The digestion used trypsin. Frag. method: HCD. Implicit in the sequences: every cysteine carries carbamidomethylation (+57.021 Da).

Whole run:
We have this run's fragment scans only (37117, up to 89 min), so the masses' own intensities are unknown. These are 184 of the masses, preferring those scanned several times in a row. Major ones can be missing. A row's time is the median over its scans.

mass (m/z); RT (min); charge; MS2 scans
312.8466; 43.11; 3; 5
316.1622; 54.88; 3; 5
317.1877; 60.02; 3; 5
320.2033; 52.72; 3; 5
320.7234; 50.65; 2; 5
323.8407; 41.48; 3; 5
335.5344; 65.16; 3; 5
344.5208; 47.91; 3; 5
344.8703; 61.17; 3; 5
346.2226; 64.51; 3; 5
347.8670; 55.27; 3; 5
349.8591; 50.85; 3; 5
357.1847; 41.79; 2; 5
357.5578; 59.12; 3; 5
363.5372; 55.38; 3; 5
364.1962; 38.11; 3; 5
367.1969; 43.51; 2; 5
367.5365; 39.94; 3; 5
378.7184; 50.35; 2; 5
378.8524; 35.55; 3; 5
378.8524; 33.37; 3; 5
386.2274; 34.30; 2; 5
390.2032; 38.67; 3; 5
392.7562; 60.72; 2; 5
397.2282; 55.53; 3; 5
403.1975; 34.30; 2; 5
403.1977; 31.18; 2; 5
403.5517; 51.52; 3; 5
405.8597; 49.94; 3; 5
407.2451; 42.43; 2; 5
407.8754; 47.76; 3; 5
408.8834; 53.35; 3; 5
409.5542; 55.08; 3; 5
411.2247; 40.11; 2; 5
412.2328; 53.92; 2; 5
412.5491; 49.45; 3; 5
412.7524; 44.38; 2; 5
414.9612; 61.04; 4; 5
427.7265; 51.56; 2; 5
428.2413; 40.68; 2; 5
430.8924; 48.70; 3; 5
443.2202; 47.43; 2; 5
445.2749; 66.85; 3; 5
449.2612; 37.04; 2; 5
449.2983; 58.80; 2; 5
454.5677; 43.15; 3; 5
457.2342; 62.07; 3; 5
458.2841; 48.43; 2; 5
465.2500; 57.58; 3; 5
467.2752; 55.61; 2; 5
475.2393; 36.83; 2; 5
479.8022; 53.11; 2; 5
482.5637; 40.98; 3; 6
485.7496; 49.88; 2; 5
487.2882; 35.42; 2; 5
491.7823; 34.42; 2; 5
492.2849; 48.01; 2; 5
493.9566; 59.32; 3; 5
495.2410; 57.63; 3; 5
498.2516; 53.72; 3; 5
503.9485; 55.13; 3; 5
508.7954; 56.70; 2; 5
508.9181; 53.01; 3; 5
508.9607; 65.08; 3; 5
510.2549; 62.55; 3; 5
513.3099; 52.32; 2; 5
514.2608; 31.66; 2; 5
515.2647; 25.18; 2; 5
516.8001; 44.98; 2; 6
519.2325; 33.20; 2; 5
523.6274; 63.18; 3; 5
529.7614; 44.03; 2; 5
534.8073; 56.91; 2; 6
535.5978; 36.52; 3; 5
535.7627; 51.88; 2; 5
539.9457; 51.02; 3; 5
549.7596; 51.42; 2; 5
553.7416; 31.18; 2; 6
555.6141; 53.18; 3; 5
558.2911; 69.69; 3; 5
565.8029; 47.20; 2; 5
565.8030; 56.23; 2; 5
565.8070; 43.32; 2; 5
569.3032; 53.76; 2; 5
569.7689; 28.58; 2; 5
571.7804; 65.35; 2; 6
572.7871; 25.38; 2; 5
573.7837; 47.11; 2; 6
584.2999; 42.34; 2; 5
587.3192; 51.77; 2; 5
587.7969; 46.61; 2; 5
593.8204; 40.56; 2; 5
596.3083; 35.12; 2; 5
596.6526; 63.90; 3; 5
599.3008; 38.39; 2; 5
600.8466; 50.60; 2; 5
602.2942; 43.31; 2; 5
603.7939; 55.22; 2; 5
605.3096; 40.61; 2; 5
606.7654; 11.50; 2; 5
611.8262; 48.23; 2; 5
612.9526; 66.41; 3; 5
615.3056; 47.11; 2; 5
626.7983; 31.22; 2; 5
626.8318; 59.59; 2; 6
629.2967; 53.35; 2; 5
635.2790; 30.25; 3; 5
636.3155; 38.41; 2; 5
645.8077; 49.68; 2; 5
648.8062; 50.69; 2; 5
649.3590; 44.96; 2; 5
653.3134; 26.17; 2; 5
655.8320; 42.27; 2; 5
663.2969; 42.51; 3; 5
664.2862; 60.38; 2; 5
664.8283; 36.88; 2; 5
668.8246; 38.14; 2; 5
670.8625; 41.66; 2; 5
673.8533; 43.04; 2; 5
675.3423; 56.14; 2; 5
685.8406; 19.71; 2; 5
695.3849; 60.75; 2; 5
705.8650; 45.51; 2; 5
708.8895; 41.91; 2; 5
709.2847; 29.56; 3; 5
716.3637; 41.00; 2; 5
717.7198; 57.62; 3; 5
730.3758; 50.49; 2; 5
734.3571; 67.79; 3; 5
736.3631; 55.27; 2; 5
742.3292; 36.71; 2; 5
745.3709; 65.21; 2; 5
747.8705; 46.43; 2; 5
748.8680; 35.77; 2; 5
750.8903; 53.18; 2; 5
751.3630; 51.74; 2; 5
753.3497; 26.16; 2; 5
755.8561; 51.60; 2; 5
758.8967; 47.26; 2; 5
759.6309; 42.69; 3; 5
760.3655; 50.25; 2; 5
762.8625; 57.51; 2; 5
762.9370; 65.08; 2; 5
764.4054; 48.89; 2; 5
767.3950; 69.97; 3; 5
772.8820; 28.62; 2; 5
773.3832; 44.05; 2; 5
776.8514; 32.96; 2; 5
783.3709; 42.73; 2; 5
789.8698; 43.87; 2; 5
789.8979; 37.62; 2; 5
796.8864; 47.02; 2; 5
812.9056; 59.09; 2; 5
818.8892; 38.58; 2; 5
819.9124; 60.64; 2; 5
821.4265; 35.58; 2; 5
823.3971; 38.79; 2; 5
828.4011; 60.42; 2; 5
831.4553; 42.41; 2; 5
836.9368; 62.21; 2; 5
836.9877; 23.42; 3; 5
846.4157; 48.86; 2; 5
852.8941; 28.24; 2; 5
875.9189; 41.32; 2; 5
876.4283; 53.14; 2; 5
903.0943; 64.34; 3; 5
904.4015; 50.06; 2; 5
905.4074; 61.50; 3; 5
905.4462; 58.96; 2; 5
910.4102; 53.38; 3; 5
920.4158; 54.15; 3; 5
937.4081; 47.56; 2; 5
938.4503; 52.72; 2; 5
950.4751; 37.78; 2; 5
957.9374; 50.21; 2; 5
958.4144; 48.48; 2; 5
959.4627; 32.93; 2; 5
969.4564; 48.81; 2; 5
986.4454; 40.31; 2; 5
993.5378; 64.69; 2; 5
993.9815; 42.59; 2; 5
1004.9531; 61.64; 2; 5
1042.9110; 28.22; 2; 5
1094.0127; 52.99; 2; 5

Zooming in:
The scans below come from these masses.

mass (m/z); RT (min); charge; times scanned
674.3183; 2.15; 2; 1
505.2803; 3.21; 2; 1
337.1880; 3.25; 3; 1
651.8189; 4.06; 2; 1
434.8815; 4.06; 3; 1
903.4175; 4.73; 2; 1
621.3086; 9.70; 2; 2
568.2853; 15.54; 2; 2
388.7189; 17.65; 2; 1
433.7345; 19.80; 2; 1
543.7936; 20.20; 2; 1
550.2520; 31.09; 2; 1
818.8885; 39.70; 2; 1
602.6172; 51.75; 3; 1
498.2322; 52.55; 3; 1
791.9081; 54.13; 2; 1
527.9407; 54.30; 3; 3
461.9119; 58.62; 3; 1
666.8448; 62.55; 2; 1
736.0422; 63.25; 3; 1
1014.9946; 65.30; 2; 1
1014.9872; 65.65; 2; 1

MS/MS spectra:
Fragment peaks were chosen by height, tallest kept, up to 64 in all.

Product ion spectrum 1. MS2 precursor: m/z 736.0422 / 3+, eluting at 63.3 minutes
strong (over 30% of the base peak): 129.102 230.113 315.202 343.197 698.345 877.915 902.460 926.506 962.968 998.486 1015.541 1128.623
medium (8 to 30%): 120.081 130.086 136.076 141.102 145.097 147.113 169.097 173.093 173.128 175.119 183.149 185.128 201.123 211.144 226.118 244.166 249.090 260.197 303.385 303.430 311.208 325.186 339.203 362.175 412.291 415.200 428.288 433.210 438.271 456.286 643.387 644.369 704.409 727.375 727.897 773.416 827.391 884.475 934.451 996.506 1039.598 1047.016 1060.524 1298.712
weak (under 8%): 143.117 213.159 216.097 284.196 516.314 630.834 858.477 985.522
Peak identities:
698.345 → y19^3
998.486 → y18^2
962.968 → y17^2
343.197 → internal-AGLT
877.915 → y15^2
129.102 → y1-18
147.113 → y1
1047.016 → y19^2
226.118 → internal-PAG
827.391 → y14^2
183.149 → a2
211.144 → b2
130.086 → y1-17
934.451 → y16^2
311.208 → a4
339.203 → b4
260.197 → y2
Best match: IPAGLTSDRLCETTSENTLK, 90%

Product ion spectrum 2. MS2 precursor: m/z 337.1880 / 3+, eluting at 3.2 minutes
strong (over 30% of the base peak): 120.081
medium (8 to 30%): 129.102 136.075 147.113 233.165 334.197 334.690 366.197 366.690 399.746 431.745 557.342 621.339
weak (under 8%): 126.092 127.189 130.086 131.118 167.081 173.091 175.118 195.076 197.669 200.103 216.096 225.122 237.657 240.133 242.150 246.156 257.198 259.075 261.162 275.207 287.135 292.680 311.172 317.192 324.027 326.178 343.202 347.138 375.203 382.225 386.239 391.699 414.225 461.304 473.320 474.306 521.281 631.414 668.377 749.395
Peak identities:
120.081 → immonium F
366.690 → y6-17^2
233.165 → a2
129.102 → y1-18
431.745 → y7^2
399.746 → y7-64^2
621.339 → y5
147.113 → y1
557.342 → y5-64
242.150 → internal-LQ
474.306 → y4
275.207 → y2
375.203 → y6^2
130.086 → y1-17
343.202 → y6-64^2
386.239 → y3-17
261.162 → b2
347.138 → internal-QM[+15.9949]A
749.395 → y6
311.172 → y5^2
257.198 → y2-18
200.103 → internal-AQ
237.657 → y4^2
Best match: FLQM[+15.9949]AQKK, 99%

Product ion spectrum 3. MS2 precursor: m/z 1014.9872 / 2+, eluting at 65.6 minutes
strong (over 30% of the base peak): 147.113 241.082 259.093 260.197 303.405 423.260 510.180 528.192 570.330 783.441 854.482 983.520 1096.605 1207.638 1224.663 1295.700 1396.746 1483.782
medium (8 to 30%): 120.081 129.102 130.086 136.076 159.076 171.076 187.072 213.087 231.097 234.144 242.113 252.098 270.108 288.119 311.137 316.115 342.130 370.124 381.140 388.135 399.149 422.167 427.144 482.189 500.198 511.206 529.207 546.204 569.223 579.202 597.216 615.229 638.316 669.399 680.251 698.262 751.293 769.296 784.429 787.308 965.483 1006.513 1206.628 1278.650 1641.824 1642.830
Peak identities:
1096.605 → y9
983.520 → y8
1295.700 → y11
1224.663 → y10
570.330 → y4
854.482 → y7
241.082 → b2-18
423.260 → y3
528.192 → b5-18
1396.746 → y12
1483.782 → y13
259.093 → b2
1207.638 → y10-17
260.197 → y2
147.113 → y1
783.441 → y6
129.102 → y1-18
231.097 → a2
669.399 → y5
370.124 → b3-18
130.086 → y1-17
136.076 → immonium Y
270.108 → internal-EGT-18
187.072 → internal-EG
120.081 → immonium F
427.144 → b4-18
311.137 → internal-FY
787.308 → b8-18
388.135 → b3
546.204 → b5
615.229 → b6-18
159.076 → internal-GT
288.119 → internal-EGT
316.115 → internal-EEG
Best match: EEEGTSTAQLEANVFYLK, 99%

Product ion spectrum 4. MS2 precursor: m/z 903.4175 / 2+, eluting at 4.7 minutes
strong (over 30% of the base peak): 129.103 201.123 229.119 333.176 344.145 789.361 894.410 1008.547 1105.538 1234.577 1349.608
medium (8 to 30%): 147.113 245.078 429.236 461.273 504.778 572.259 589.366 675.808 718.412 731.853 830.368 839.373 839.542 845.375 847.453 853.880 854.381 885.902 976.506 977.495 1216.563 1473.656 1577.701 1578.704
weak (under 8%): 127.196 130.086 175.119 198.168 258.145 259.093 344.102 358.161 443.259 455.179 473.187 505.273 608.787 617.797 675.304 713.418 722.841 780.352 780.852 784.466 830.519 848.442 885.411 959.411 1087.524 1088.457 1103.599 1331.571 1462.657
Peak identities:
344.145 → b3
1349.608 → y11
229.119 → b2
333.176 → y3
129.103 → y1-18
201.123 → a2
789.361 → y13^2
894.410 → p-18^2
1105.538 → y9
1234.577 → y10
976.506 → y8
461.273 → y4
847.453 → y7
854.381 → y14^2 isotope
731.853 → y12^2
589.366 → y5
147.113 → y1
830.368 → b14^2
572.259 → b5
1578.704 → y13 isotope
718.412 → y6
245.078 → internal-ED
853.880 → y14^2
1473.656 → b12
1216.563 → y10-18
1577.701 → y13
845.375 → y14-17^2
722.841 → y12-18^2
130.086 → y1-17
473.187 → internal-EDLD
675.304 → y11^2
258.145 → y2-18
1087.524 → y9-18
443.259 → y4-18
608.787 → y10-18^2
617.797 → y10^2
259.093 → internal-EE
780.852 → y13-17^2
358.161 → internal-EDL
780.352 → y13-18^2
Best match: VEDLDEEEEEKKGEK, 99%

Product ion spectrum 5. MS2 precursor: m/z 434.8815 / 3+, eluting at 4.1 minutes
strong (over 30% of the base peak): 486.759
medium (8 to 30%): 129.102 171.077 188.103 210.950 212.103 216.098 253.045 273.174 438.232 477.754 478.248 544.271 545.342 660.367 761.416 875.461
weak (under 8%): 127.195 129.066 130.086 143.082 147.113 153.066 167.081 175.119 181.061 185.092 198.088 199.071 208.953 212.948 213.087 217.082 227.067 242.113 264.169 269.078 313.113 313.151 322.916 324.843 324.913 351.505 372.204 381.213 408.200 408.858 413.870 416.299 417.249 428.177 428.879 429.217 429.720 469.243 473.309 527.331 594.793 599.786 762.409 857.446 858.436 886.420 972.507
Peak identities:
486.759 → y8^2
478.248 → y8-17^2
477.754 → y8-18^2
761.416 → y6
545.342 → y4
273.174 → y4^2
438.232 → y7^2
875.461 → y7
188.103 → a2
129.102 → y1-18
212.103 → internal-PN
216.098 → b2
660.367 → y5
544.271 → y9^2
199.071 → b2-17
147.113 → y1
264.169 → y4-18^2
324.843 → y8^3
428.177 → b4
130.086 → y1-17
429.720 → y7-17^2
972.507 → y8
858.436 → y7-17
527.331 → y4-18
857.446 → y7-18
185.092 → internal-DP-28
381.213 → y6^2
416.299 → y3
198.088 → b2-18
217.082 → internal-TD
313.113 → b3-18
594.793 → y10^2
213.087 → internal-DP
372.204 → y6-18^2
428.879 → p-18^3
313.151 → internal-PNT
Best match: NTDPNTDERLK, 99%

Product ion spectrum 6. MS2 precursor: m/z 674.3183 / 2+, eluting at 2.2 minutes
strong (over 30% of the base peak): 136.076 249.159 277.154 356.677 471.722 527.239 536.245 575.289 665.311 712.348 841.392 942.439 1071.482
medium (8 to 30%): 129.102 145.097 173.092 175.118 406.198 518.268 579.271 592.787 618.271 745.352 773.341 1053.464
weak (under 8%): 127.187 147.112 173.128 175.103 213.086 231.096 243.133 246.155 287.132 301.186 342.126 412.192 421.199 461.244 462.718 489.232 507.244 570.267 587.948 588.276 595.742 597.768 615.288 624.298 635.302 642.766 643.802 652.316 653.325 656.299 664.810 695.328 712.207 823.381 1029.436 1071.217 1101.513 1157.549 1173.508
Peak identities:
249.159 → a2
712.348 → y7
575.289 → y6
1071.482 → y10
536.245 → y10^2
942.439 → y9
665.311 → p-18^2
527.239 → y10-18^2
136.076 → immonium Y
277.154 → b2
841.392 → y8
356.677 → y7^2
471.722 → y9^2
592.787 → y11^2
175.118 → y1
406.198 → b3
518.268 → y5
773.341 → b6
1053.464 → y10-18
745.352 → a6
618.271 → b5-18
489.232 → b4-18
213.086 → internal-ET-18
421.199 → y8^2
507.244 → b4
412.192 → y8-18^2
231.096 → internal-ET
461.244 → y4
1173.508 → b11
823.381 → y8-18
246.155 → y2
695.328 → y7-17
243.133 → internal-IE
462.718 → y9-18^2
Best match: YIETEHGGSQAR, 99%

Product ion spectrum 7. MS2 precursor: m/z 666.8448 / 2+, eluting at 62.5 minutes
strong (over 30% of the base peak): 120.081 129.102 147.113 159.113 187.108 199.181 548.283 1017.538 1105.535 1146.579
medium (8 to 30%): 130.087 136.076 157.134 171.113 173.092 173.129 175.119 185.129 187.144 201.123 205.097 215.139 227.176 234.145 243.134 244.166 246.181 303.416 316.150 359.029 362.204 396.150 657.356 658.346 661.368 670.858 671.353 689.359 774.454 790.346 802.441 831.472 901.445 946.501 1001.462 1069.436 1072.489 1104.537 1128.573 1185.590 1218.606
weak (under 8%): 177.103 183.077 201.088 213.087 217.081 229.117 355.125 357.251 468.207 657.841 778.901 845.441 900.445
Peak identities:
159.113 → a2
187.108 → b2
129.102 → y1-18
1146.579 → y11
548.283 → y5
199.181 → internal-LL-28
147.113 → y1
1017.538 → y10
661.368 → y6
362.204 → y4
946.501 → y9
831.472 → y8
130.087 → y1-17
316.150 → b3
227.176 → internal-LL
201.123 → internal-VE-28
234.145 → y2
173.092 → internal-EA-28
658.346 → p-18^2 isotope
774.454 → y7
1128.573 → y11-18
171.113 → internal-GL
201.088 → internal-EA
229.117 → internal-VE
183.077 → internal-EA-18
657.841 → p-18^2
Best match: SVEADGLLWGASK, 99%

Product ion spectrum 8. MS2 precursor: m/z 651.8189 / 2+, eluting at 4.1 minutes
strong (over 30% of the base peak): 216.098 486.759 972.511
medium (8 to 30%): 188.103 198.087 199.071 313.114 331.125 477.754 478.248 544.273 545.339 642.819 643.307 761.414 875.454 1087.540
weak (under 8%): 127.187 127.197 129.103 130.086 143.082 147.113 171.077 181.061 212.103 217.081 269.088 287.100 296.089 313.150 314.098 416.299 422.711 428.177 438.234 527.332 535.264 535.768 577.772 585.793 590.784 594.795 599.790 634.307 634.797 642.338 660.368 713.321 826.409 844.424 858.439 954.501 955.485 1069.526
Same neutral mass as scan 5, in a different charge state and at about the same time. The peaks in common include scan 5's y5, y6, y7, y7^2, y8, y8^2, y9^2 and y10^2.
Peak identities:
972.511 → y8
486.759 → y8^2
216.098 → b2
1087.540 → y9
544.273 → y9^2
643.307 → p-17^2
545.339 → y4
188.103 → a2
198.087 → b2-18
642.819 → p-18^2
761.414 → y6
313.114 → b3-18
477.754 → y8-18^2
478.248 → y8-17^2
331.125 → b3
199.071 → b2-17
875.454 → y7
594.795 → y10^2
660.368 → y5
955.485 → y8-17
129.103 → y1-18
212.103 → internal-PN
954.501 → y8-18
585.793 → y10-18^2
314.098 → b3-17
428.177 → b4
147.113 → y1
438.234 → y7^2
416.299 → y3
858.439 → y7-17
535.264 → y9-18^2
713.321 → internal-PNTDER
1069.526 → y9-18
313.150 → internal-PNT
217.081 → internal-TD
130.086 → y1-17
527.332 → y4-18
Best match: NTDPNTDERLK, 99%

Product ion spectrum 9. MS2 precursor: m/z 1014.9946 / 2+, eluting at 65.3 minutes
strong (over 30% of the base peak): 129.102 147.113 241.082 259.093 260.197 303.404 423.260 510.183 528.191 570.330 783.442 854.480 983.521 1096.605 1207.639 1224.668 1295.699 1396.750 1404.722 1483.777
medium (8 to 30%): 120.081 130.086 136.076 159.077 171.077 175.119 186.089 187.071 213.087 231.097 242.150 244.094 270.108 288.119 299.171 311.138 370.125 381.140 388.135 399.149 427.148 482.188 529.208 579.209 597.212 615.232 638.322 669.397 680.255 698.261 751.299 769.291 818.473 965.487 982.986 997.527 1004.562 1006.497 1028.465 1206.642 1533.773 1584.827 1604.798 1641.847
The same precursor as scan 3 and at about the same time. The peaks in common include scan 3's y6, y7, y8, y9, y10, y11, y12 and y13.
Peak identities:
1096.605 → y9
983.521 → y8
1295.699 → y11
570.330 → y4
1224.668 → y10
854.480 → y7
241.082 → b2-18
1483.777 → y13
528.191 → b5-18
423.260 → y3
1396.750 → y12
259.093 → b2
147.113 → y1
129.102 → y1-18
260.197 → y2
1207.639 → y10-17
783.442 → y6
270.108 → internal-EGT-18
186.089 → internal-AN
231.097 → a2
669.397 → y5
120.081 → immonium F
136.076 → immonium Y
187.071 → internal-EG
242.150 → internal-QL
427.148 → b4-18
1641.847 → y15
370.125 → b3-18
159.077 → internal-GT
130.086 → y1-17
311.138 → internal-FY
615.232 → b6-18
1206.642 → y10-18
288.119 → internal-EGT
388.135 → b3
1584.827 → y14
Best match: EEEGTSTAQLEANVFYLK, 99%

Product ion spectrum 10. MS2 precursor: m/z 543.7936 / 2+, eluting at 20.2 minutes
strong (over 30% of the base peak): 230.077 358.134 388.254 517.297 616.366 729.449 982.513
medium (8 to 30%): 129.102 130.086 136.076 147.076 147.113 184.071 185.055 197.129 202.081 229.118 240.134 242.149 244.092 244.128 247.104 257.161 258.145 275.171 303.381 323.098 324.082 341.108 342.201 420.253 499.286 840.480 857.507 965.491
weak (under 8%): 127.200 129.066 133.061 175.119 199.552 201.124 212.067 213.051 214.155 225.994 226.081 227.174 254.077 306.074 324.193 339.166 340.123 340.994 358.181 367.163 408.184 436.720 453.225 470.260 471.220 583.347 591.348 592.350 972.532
Peak identities:
616.366 → y5
729.449 → y6
358.134 → b3
517.297 → y4
230.077 → b2
388.254 → y3
147.113 → y1
857.507 → y7
202.081 → a2
129.102 → y1-18
840.480 → y7-17
244.092 → internal-DQ
229.118 → internal-VE
275.171 → y2
242.149 → internal-QI
258.145 → y2-17
342.201 → internal-IVE
499.286 → y4-18
341.108 → b3-17
420.253 → y7-18^2
130.086 → y1-17
257.161 → y2-18
213.051 → b2-17
470.260 → internal-QIVE
340.123 → b3-18
972.532 → y8
212.067 → b2-18
214.155 → internal-QI-28
471.220 → b4
324.193 → internal-IVE-18
201.124 → internal-VE-28
Best match: NDQIVELQK, 99%

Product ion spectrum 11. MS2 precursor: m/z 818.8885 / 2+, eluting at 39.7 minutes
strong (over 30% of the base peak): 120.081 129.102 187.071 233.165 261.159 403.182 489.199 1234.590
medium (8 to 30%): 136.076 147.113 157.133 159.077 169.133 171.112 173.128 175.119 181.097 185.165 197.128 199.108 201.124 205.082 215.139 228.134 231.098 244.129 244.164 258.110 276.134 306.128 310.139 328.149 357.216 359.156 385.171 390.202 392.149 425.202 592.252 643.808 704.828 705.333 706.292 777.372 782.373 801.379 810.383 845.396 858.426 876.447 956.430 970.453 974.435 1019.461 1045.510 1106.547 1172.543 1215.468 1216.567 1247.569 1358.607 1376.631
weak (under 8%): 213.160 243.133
Peak identities: -
Best match: not identified

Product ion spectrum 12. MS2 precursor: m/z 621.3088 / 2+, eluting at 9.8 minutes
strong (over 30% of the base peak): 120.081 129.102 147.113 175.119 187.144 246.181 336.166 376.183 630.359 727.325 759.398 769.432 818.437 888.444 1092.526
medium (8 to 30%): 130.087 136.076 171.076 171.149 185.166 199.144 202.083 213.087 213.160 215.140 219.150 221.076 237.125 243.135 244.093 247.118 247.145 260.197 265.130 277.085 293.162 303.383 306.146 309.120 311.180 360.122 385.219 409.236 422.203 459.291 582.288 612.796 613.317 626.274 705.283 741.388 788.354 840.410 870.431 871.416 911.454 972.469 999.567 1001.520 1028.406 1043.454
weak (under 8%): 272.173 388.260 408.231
Peak identities: -
Best match: no peptide assigned

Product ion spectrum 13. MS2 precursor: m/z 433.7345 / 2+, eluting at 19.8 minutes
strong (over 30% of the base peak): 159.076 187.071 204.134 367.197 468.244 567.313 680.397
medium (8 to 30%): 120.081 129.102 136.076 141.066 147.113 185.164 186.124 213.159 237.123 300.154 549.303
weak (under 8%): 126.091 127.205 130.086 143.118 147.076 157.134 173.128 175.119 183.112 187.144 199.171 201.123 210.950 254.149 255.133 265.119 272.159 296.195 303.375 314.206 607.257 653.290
Peak identities:
159.076 → a2
567.313 → y5
468.244 → y4
187.071 → b2
680.397 → y6
204.134 → y2
367.197 → y3
185.164 → internal-LV-28
136.076 → immonium Y
300.154 → b3
147.113 → y1
129.102 → y1-18
186.124 → y2-18
237.123 → internal-TY-28
213.159 → internal-LV
549.303 → y5-18
173.128 → internal-VT-28
265.119 → internal-TY
201.123 → internal-VT
272.159 → a3
130.086 → y1-17
314.206 → internal-LVT
296.195 → internal-LVT-18
183.112 → internal-VT-18
Best match: DALVTYGK, 99%

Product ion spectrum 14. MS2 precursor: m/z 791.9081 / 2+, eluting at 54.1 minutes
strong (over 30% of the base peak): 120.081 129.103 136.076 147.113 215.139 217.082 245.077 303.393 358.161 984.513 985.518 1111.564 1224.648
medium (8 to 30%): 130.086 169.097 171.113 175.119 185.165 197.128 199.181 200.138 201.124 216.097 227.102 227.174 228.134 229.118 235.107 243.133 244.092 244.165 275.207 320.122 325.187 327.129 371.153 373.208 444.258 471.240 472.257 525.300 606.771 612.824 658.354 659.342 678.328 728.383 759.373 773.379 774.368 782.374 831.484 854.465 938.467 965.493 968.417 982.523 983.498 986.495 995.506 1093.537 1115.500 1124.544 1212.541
Peak identities:
245.077 → b2
358.161 → b3
1111.564 → y9
129.103 → y1-18
136.076 → immonium Y
1224.648 → y10
147.113 → y1
217.082 → a2
982.523 → y8
854.465 → y7
965.493 → y8-17
525.300 → y4
612.824 → y10^2
471.240 → b4
130.086 → y1-17
275.207 → y2
Best match: DEIIEQSELSYKK picked at isotope +1, 99%

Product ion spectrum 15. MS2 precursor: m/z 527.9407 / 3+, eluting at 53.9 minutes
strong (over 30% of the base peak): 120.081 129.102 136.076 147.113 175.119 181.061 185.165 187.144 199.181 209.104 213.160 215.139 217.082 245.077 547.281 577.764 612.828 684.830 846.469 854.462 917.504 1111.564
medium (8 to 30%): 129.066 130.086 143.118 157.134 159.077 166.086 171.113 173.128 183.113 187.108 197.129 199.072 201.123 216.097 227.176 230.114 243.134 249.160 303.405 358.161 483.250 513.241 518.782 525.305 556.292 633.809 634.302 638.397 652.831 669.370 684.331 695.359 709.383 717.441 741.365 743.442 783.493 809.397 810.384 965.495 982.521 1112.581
Peak identities:
217.082 → a2
129.102 → y1-18
245.077 → b2
136.076 → immonium Y
1111.564 → y9
147.113 → y1
612.828 → y10^2
854.462 → y7
547.281 → y9-18^2
982.521 → y8
669.370 → y11^2
483.250 → y8-17^2
525.305 → y4
130.086 → y1-17
965.495 → y8-17
358.161 → b3
Best match: DEIIEQSELSYKK, 99%

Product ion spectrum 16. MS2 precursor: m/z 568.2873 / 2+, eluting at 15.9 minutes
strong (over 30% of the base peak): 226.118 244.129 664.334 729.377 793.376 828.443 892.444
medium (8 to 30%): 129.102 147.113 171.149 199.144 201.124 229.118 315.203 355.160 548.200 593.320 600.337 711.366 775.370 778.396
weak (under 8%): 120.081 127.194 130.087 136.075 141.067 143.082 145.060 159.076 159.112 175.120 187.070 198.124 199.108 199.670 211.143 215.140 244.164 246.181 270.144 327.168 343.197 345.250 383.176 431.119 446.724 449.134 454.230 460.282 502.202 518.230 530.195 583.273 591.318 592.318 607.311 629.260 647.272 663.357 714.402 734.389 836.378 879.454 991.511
Peak identities:
793.376 → y7
226.118 → b3-18
892.444 → y8
664.334 → y6
244.129 → b3
729.377 → y7-64
828.443 → y8-64
600.337 → y6-64
147.113 → y1
171.149 → internal-VV-28
129.102 → y1-18
775.370 → y7-18
199.144 → internal-VV
201.124 → internal-VE-28
229.118 → internal-VE
315.203 → a4
345.250 → y3
343.197 → b4
159.076 → internal-EG-28
246.181 → y2
145.060 → b2
130.087 → y1-17
187.070 → internal-EG
449.134 → internal-EGM[+15.9949]D
991.511 → y9
607.311 → y5
446.724 → y8^2
454.230 → b5-18
Best match: GSVVEGM[+15.9949]DVVK, 99%

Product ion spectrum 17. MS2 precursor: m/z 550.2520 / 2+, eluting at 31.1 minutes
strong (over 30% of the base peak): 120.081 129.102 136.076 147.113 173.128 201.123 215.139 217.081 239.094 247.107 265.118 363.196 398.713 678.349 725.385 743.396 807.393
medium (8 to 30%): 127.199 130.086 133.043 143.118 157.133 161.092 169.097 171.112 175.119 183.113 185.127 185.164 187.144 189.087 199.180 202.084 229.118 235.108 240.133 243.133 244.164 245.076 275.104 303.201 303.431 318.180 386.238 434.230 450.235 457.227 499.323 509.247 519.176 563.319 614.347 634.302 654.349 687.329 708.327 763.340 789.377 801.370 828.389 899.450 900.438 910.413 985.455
Peak identities:
136.076 → immonium Y
147.113 → y1
129.102 → y1-18
678.349 → y6
807.393 → y7
265.118 → a2
743.396 → y7-64
275.104 → b2-18
614.347 → y6-64
450.235 → y4
386.238 → y4-64
130.086 → y1-17
303.201 → y3
789.377 → y7-18
499.323 → y5-64
563.319 → y5
519.176 → b4-18
Best match: EYEDLM[+15.9949]GVK, 90%

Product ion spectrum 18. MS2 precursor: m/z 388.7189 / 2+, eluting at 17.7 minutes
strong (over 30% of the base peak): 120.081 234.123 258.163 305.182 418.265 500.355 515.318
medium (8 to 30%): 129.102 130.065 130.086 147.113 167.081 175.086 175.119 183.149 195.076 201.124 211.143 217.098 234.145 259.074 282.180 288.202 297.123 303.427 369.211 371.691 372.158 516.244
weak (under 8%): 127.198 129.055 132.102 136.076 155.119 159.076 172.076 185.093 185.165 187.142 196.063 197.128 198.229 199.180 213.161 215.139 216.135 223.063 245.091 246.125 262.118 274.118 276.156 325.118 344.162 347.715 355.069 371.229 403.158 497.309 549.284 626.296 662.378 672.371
Peak identities:
234.123 → a2
515.318 → y5
120.081 → immonium F
418.265 → y4
258.163 → y5^2
305.182 → y3
147.113 → y1
129.102 → y1-18
211.143 → internal-PL
282.180 → internal-PLA
234.145 → y2
130.086 → y1-17
369.211 → internal-PLAS
201.124 → y4-17^2
183.149 → internal-PL-28
262.118 → b2
497.309 → y5-18
216.135 → y2-18
159.076 → internal-AS
245.091 → b2-17
Best match: NFPLASK, 99%

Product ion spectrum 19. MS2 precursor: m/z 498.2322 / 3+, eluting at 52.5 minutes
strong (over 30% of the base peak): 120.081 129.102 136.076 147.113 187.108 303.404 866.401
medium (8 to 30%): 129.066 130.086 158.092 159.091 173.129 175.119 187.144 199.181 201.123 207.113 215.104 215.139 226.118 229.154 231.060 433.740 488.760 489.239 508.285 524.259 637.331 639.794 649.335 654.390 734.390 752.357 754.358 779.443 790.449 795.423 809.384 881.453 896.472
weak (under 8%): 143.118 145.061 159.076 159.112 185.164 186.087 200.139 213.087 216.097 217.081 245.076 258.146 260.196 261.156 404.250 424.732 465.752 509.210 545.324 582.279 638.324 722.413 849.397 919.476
Peak identities:
129.102 → y1-18
187.108 → a2
147.113 → y1
130.086 → y1-17
159.091 → immonium W
790.449 → y6
639.794 → y10^2
215.104 → b2
258.146 → y2-18
919.476 → y7
404.250 → y3
582.279 → y9^2
Best match: DVDDEESWIKEK, 99%

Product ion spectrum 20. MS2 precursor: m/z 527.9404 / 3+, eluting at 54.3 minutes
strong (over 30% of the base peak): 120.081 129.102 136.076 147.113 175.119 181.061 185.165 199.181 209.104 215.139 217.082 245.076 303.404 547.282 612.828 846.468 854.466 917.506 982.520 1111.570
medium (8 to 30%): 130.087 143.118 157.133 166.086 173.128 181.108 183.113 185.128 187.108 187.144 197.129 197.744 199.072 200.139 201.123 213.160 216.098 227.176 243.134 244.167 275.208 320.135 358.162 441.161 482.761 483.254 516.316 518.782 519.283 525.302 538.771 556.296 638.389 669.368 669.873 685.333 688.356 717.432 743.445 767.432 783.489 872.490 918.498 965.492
The same precursor as scan 15 and at about the same time. Shared peaks include scan 15's b3, y1, y4, y7, y8, y9, y10^2 and y11^2.
Peak identities:
217.082 → a2
245.076 → b2
129.102 → y1-18
854.466 → y7
136.076 → immonium Y
147.113 → y1
612.828 → y10^2
1111.570 → y9
982.520 → y8
547.282 → y9-18^2
130.087 → y1-17
525.302 → y4
638.389 → y5
358.162 → b3
669.873 → y11^2 isotope
483.254 → y8-17^2
965.492 → y8-17
767.432 → y6
482.761 → y8-18^2
275.208 → y2
669.368 → y11^2
Best match: DEIIEQSELSYKK, 99%

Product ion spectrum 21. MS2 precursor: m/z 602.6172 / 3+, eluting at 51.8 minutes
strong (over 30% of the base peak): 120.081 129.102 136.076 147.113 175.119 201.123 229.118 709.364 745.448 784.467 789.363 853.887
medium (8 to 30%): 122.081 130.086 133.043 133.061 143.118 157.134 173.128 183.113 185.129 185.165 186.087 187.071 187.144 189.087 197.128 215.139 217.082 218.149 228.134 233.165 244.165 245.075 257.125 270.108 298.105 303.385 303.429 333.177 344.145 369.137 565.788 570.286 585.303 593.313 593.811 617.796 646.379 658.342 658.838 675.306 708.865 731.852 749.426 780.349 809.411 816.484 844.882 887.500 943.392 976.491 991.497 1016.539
Same neutral mass as scan 4, in a different charge state, but 47 min later. The peaks in common include that scan's y1, y3, y8, y10^2, y11^2, y12^2, y13^2 and y14^2.
Peak identities:
201.123 → a2
129.102 → y1-18
789.363 → y13^2
229.118 → b2
147.113 → y1
853.887 → y14^2
675.306 → y11^2
844.882 → y14-18^2
976.491 → y8
344.145 → b3
130.086 → y1-17
780.349 → y13-18^2
731.852 → y12^2
333.177 → y3
617.796 → y10^2
Best match: VEDLDEEEEEKKGEK, 99%

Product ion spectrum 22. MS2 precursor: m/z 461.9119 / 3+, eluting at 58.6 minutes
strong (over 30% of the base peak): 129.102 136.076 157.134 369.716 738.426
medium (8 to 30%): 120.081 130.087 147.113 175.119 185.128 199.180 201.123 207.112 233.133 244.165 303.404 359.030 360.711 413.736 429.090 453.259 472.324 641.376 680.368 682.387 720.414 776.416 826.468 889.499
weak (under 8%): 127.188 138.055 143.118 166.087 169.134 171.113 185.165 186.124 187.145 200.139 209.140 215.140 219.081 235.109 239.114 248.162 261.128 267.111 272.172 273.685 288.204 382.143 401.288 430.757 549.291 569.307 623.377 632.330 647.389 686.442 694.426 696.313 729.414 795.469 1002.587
Peak identities:
129.102 → y1-18
136.076 → immonium Y
147.113 → y1
207.112 → a2
776.416 → y7
889.499 → y8
130.087 → y1-17
382.143 → b3
1002.587 → y9
235.109 → b2
273.685 → y5^2
248.162 → y2
Best match: YAM[+15.9949]IIDDGKITK, 99%

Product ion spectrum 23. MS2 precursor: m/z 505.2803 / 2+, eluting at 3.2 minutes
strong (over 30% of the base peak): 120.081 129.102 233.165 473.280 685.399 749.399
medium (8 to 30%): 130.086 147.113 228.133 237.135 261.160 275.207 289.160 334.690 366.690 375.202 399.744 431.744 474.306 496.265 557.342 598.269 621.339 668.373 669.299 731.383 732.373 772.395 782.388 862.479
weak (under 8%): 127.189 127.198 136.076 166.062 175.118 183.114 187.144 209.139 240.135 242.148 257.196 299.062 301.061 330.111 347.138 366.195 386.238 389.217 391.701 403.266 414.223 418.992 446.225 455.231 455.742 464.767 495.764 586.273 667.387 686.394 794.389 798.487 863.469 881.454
Same neutral mass as scan 2, at another charge and at about the same time. Shared peaks include that scan's b2, y1, y2, y4, y5, y6, y6^2 and y7^2.
Peak identities:
233.165 → a2
120.081 → immonium F
749.399 → y6
129.102 → y1-18
473.280 → p-64^2
685.399 → y6-64
431.744 → y7^2
732.373 → y6-17
621.339 → y5
261.160 → b2
366.690 → y6-17^2
147.113 → y1
557.342 → y5-64
474.306 → y4
399.744 → y7-64^2
275.207 → y2
862.479 → y7
375.202 → y6^2
130.086 → y1-17
798.487 → y7-64
403.266 → y3
389.217 → b3
386.238 → y3-17
347.138 → internal-QM[+15.9949]A
242.148 → internal-LQ
257.196 → y2-18
Best match: FLQM[+15.9949]AQKK, 99%

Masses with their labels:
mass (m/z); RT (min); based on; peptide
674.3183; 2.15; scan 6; YIETEHGGSQAR
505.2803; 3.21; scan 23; FLQM[+15.9949]AQKK
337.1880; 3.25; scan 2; FLQM[+15.9949]AQKK
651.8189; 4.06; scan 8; NTDPNTDERLK
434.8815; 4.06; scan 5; NTDPNTDERLK
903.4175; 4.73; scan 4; VEDLDEEEEEKKGEK
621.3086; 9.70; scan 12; no label
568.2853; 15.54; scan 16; GSVVEGM[+15.9949]DVVK
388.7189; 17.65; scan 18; NFPLASK
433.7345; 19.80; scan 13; DALVTYGK
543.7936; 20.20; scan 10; NDQIVELQK
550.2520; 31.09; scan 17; EYEDLM[+15.9949]GVK
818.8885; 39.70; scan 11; no label
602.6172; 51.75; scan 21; VEDLDEEEEEKKGEK
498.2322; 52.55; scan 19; DVDDEESWIKEK
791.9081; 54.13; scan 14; DEIIEQSELSYKK picked at isotope +1
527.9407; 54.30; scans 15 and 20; DEIIEQSELSYKK
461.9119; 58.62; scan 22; YAM[+15.9949]IIDDGKITK
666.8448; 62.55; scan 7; SVEADGLLWGASK
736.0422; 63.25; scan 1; IPAGLTSDRLCETTSENTLK
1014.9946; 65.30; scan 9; EEEGTSTAQLEANVFYLK
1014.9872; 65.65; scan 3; EEEGTSTAQLEANVFYLK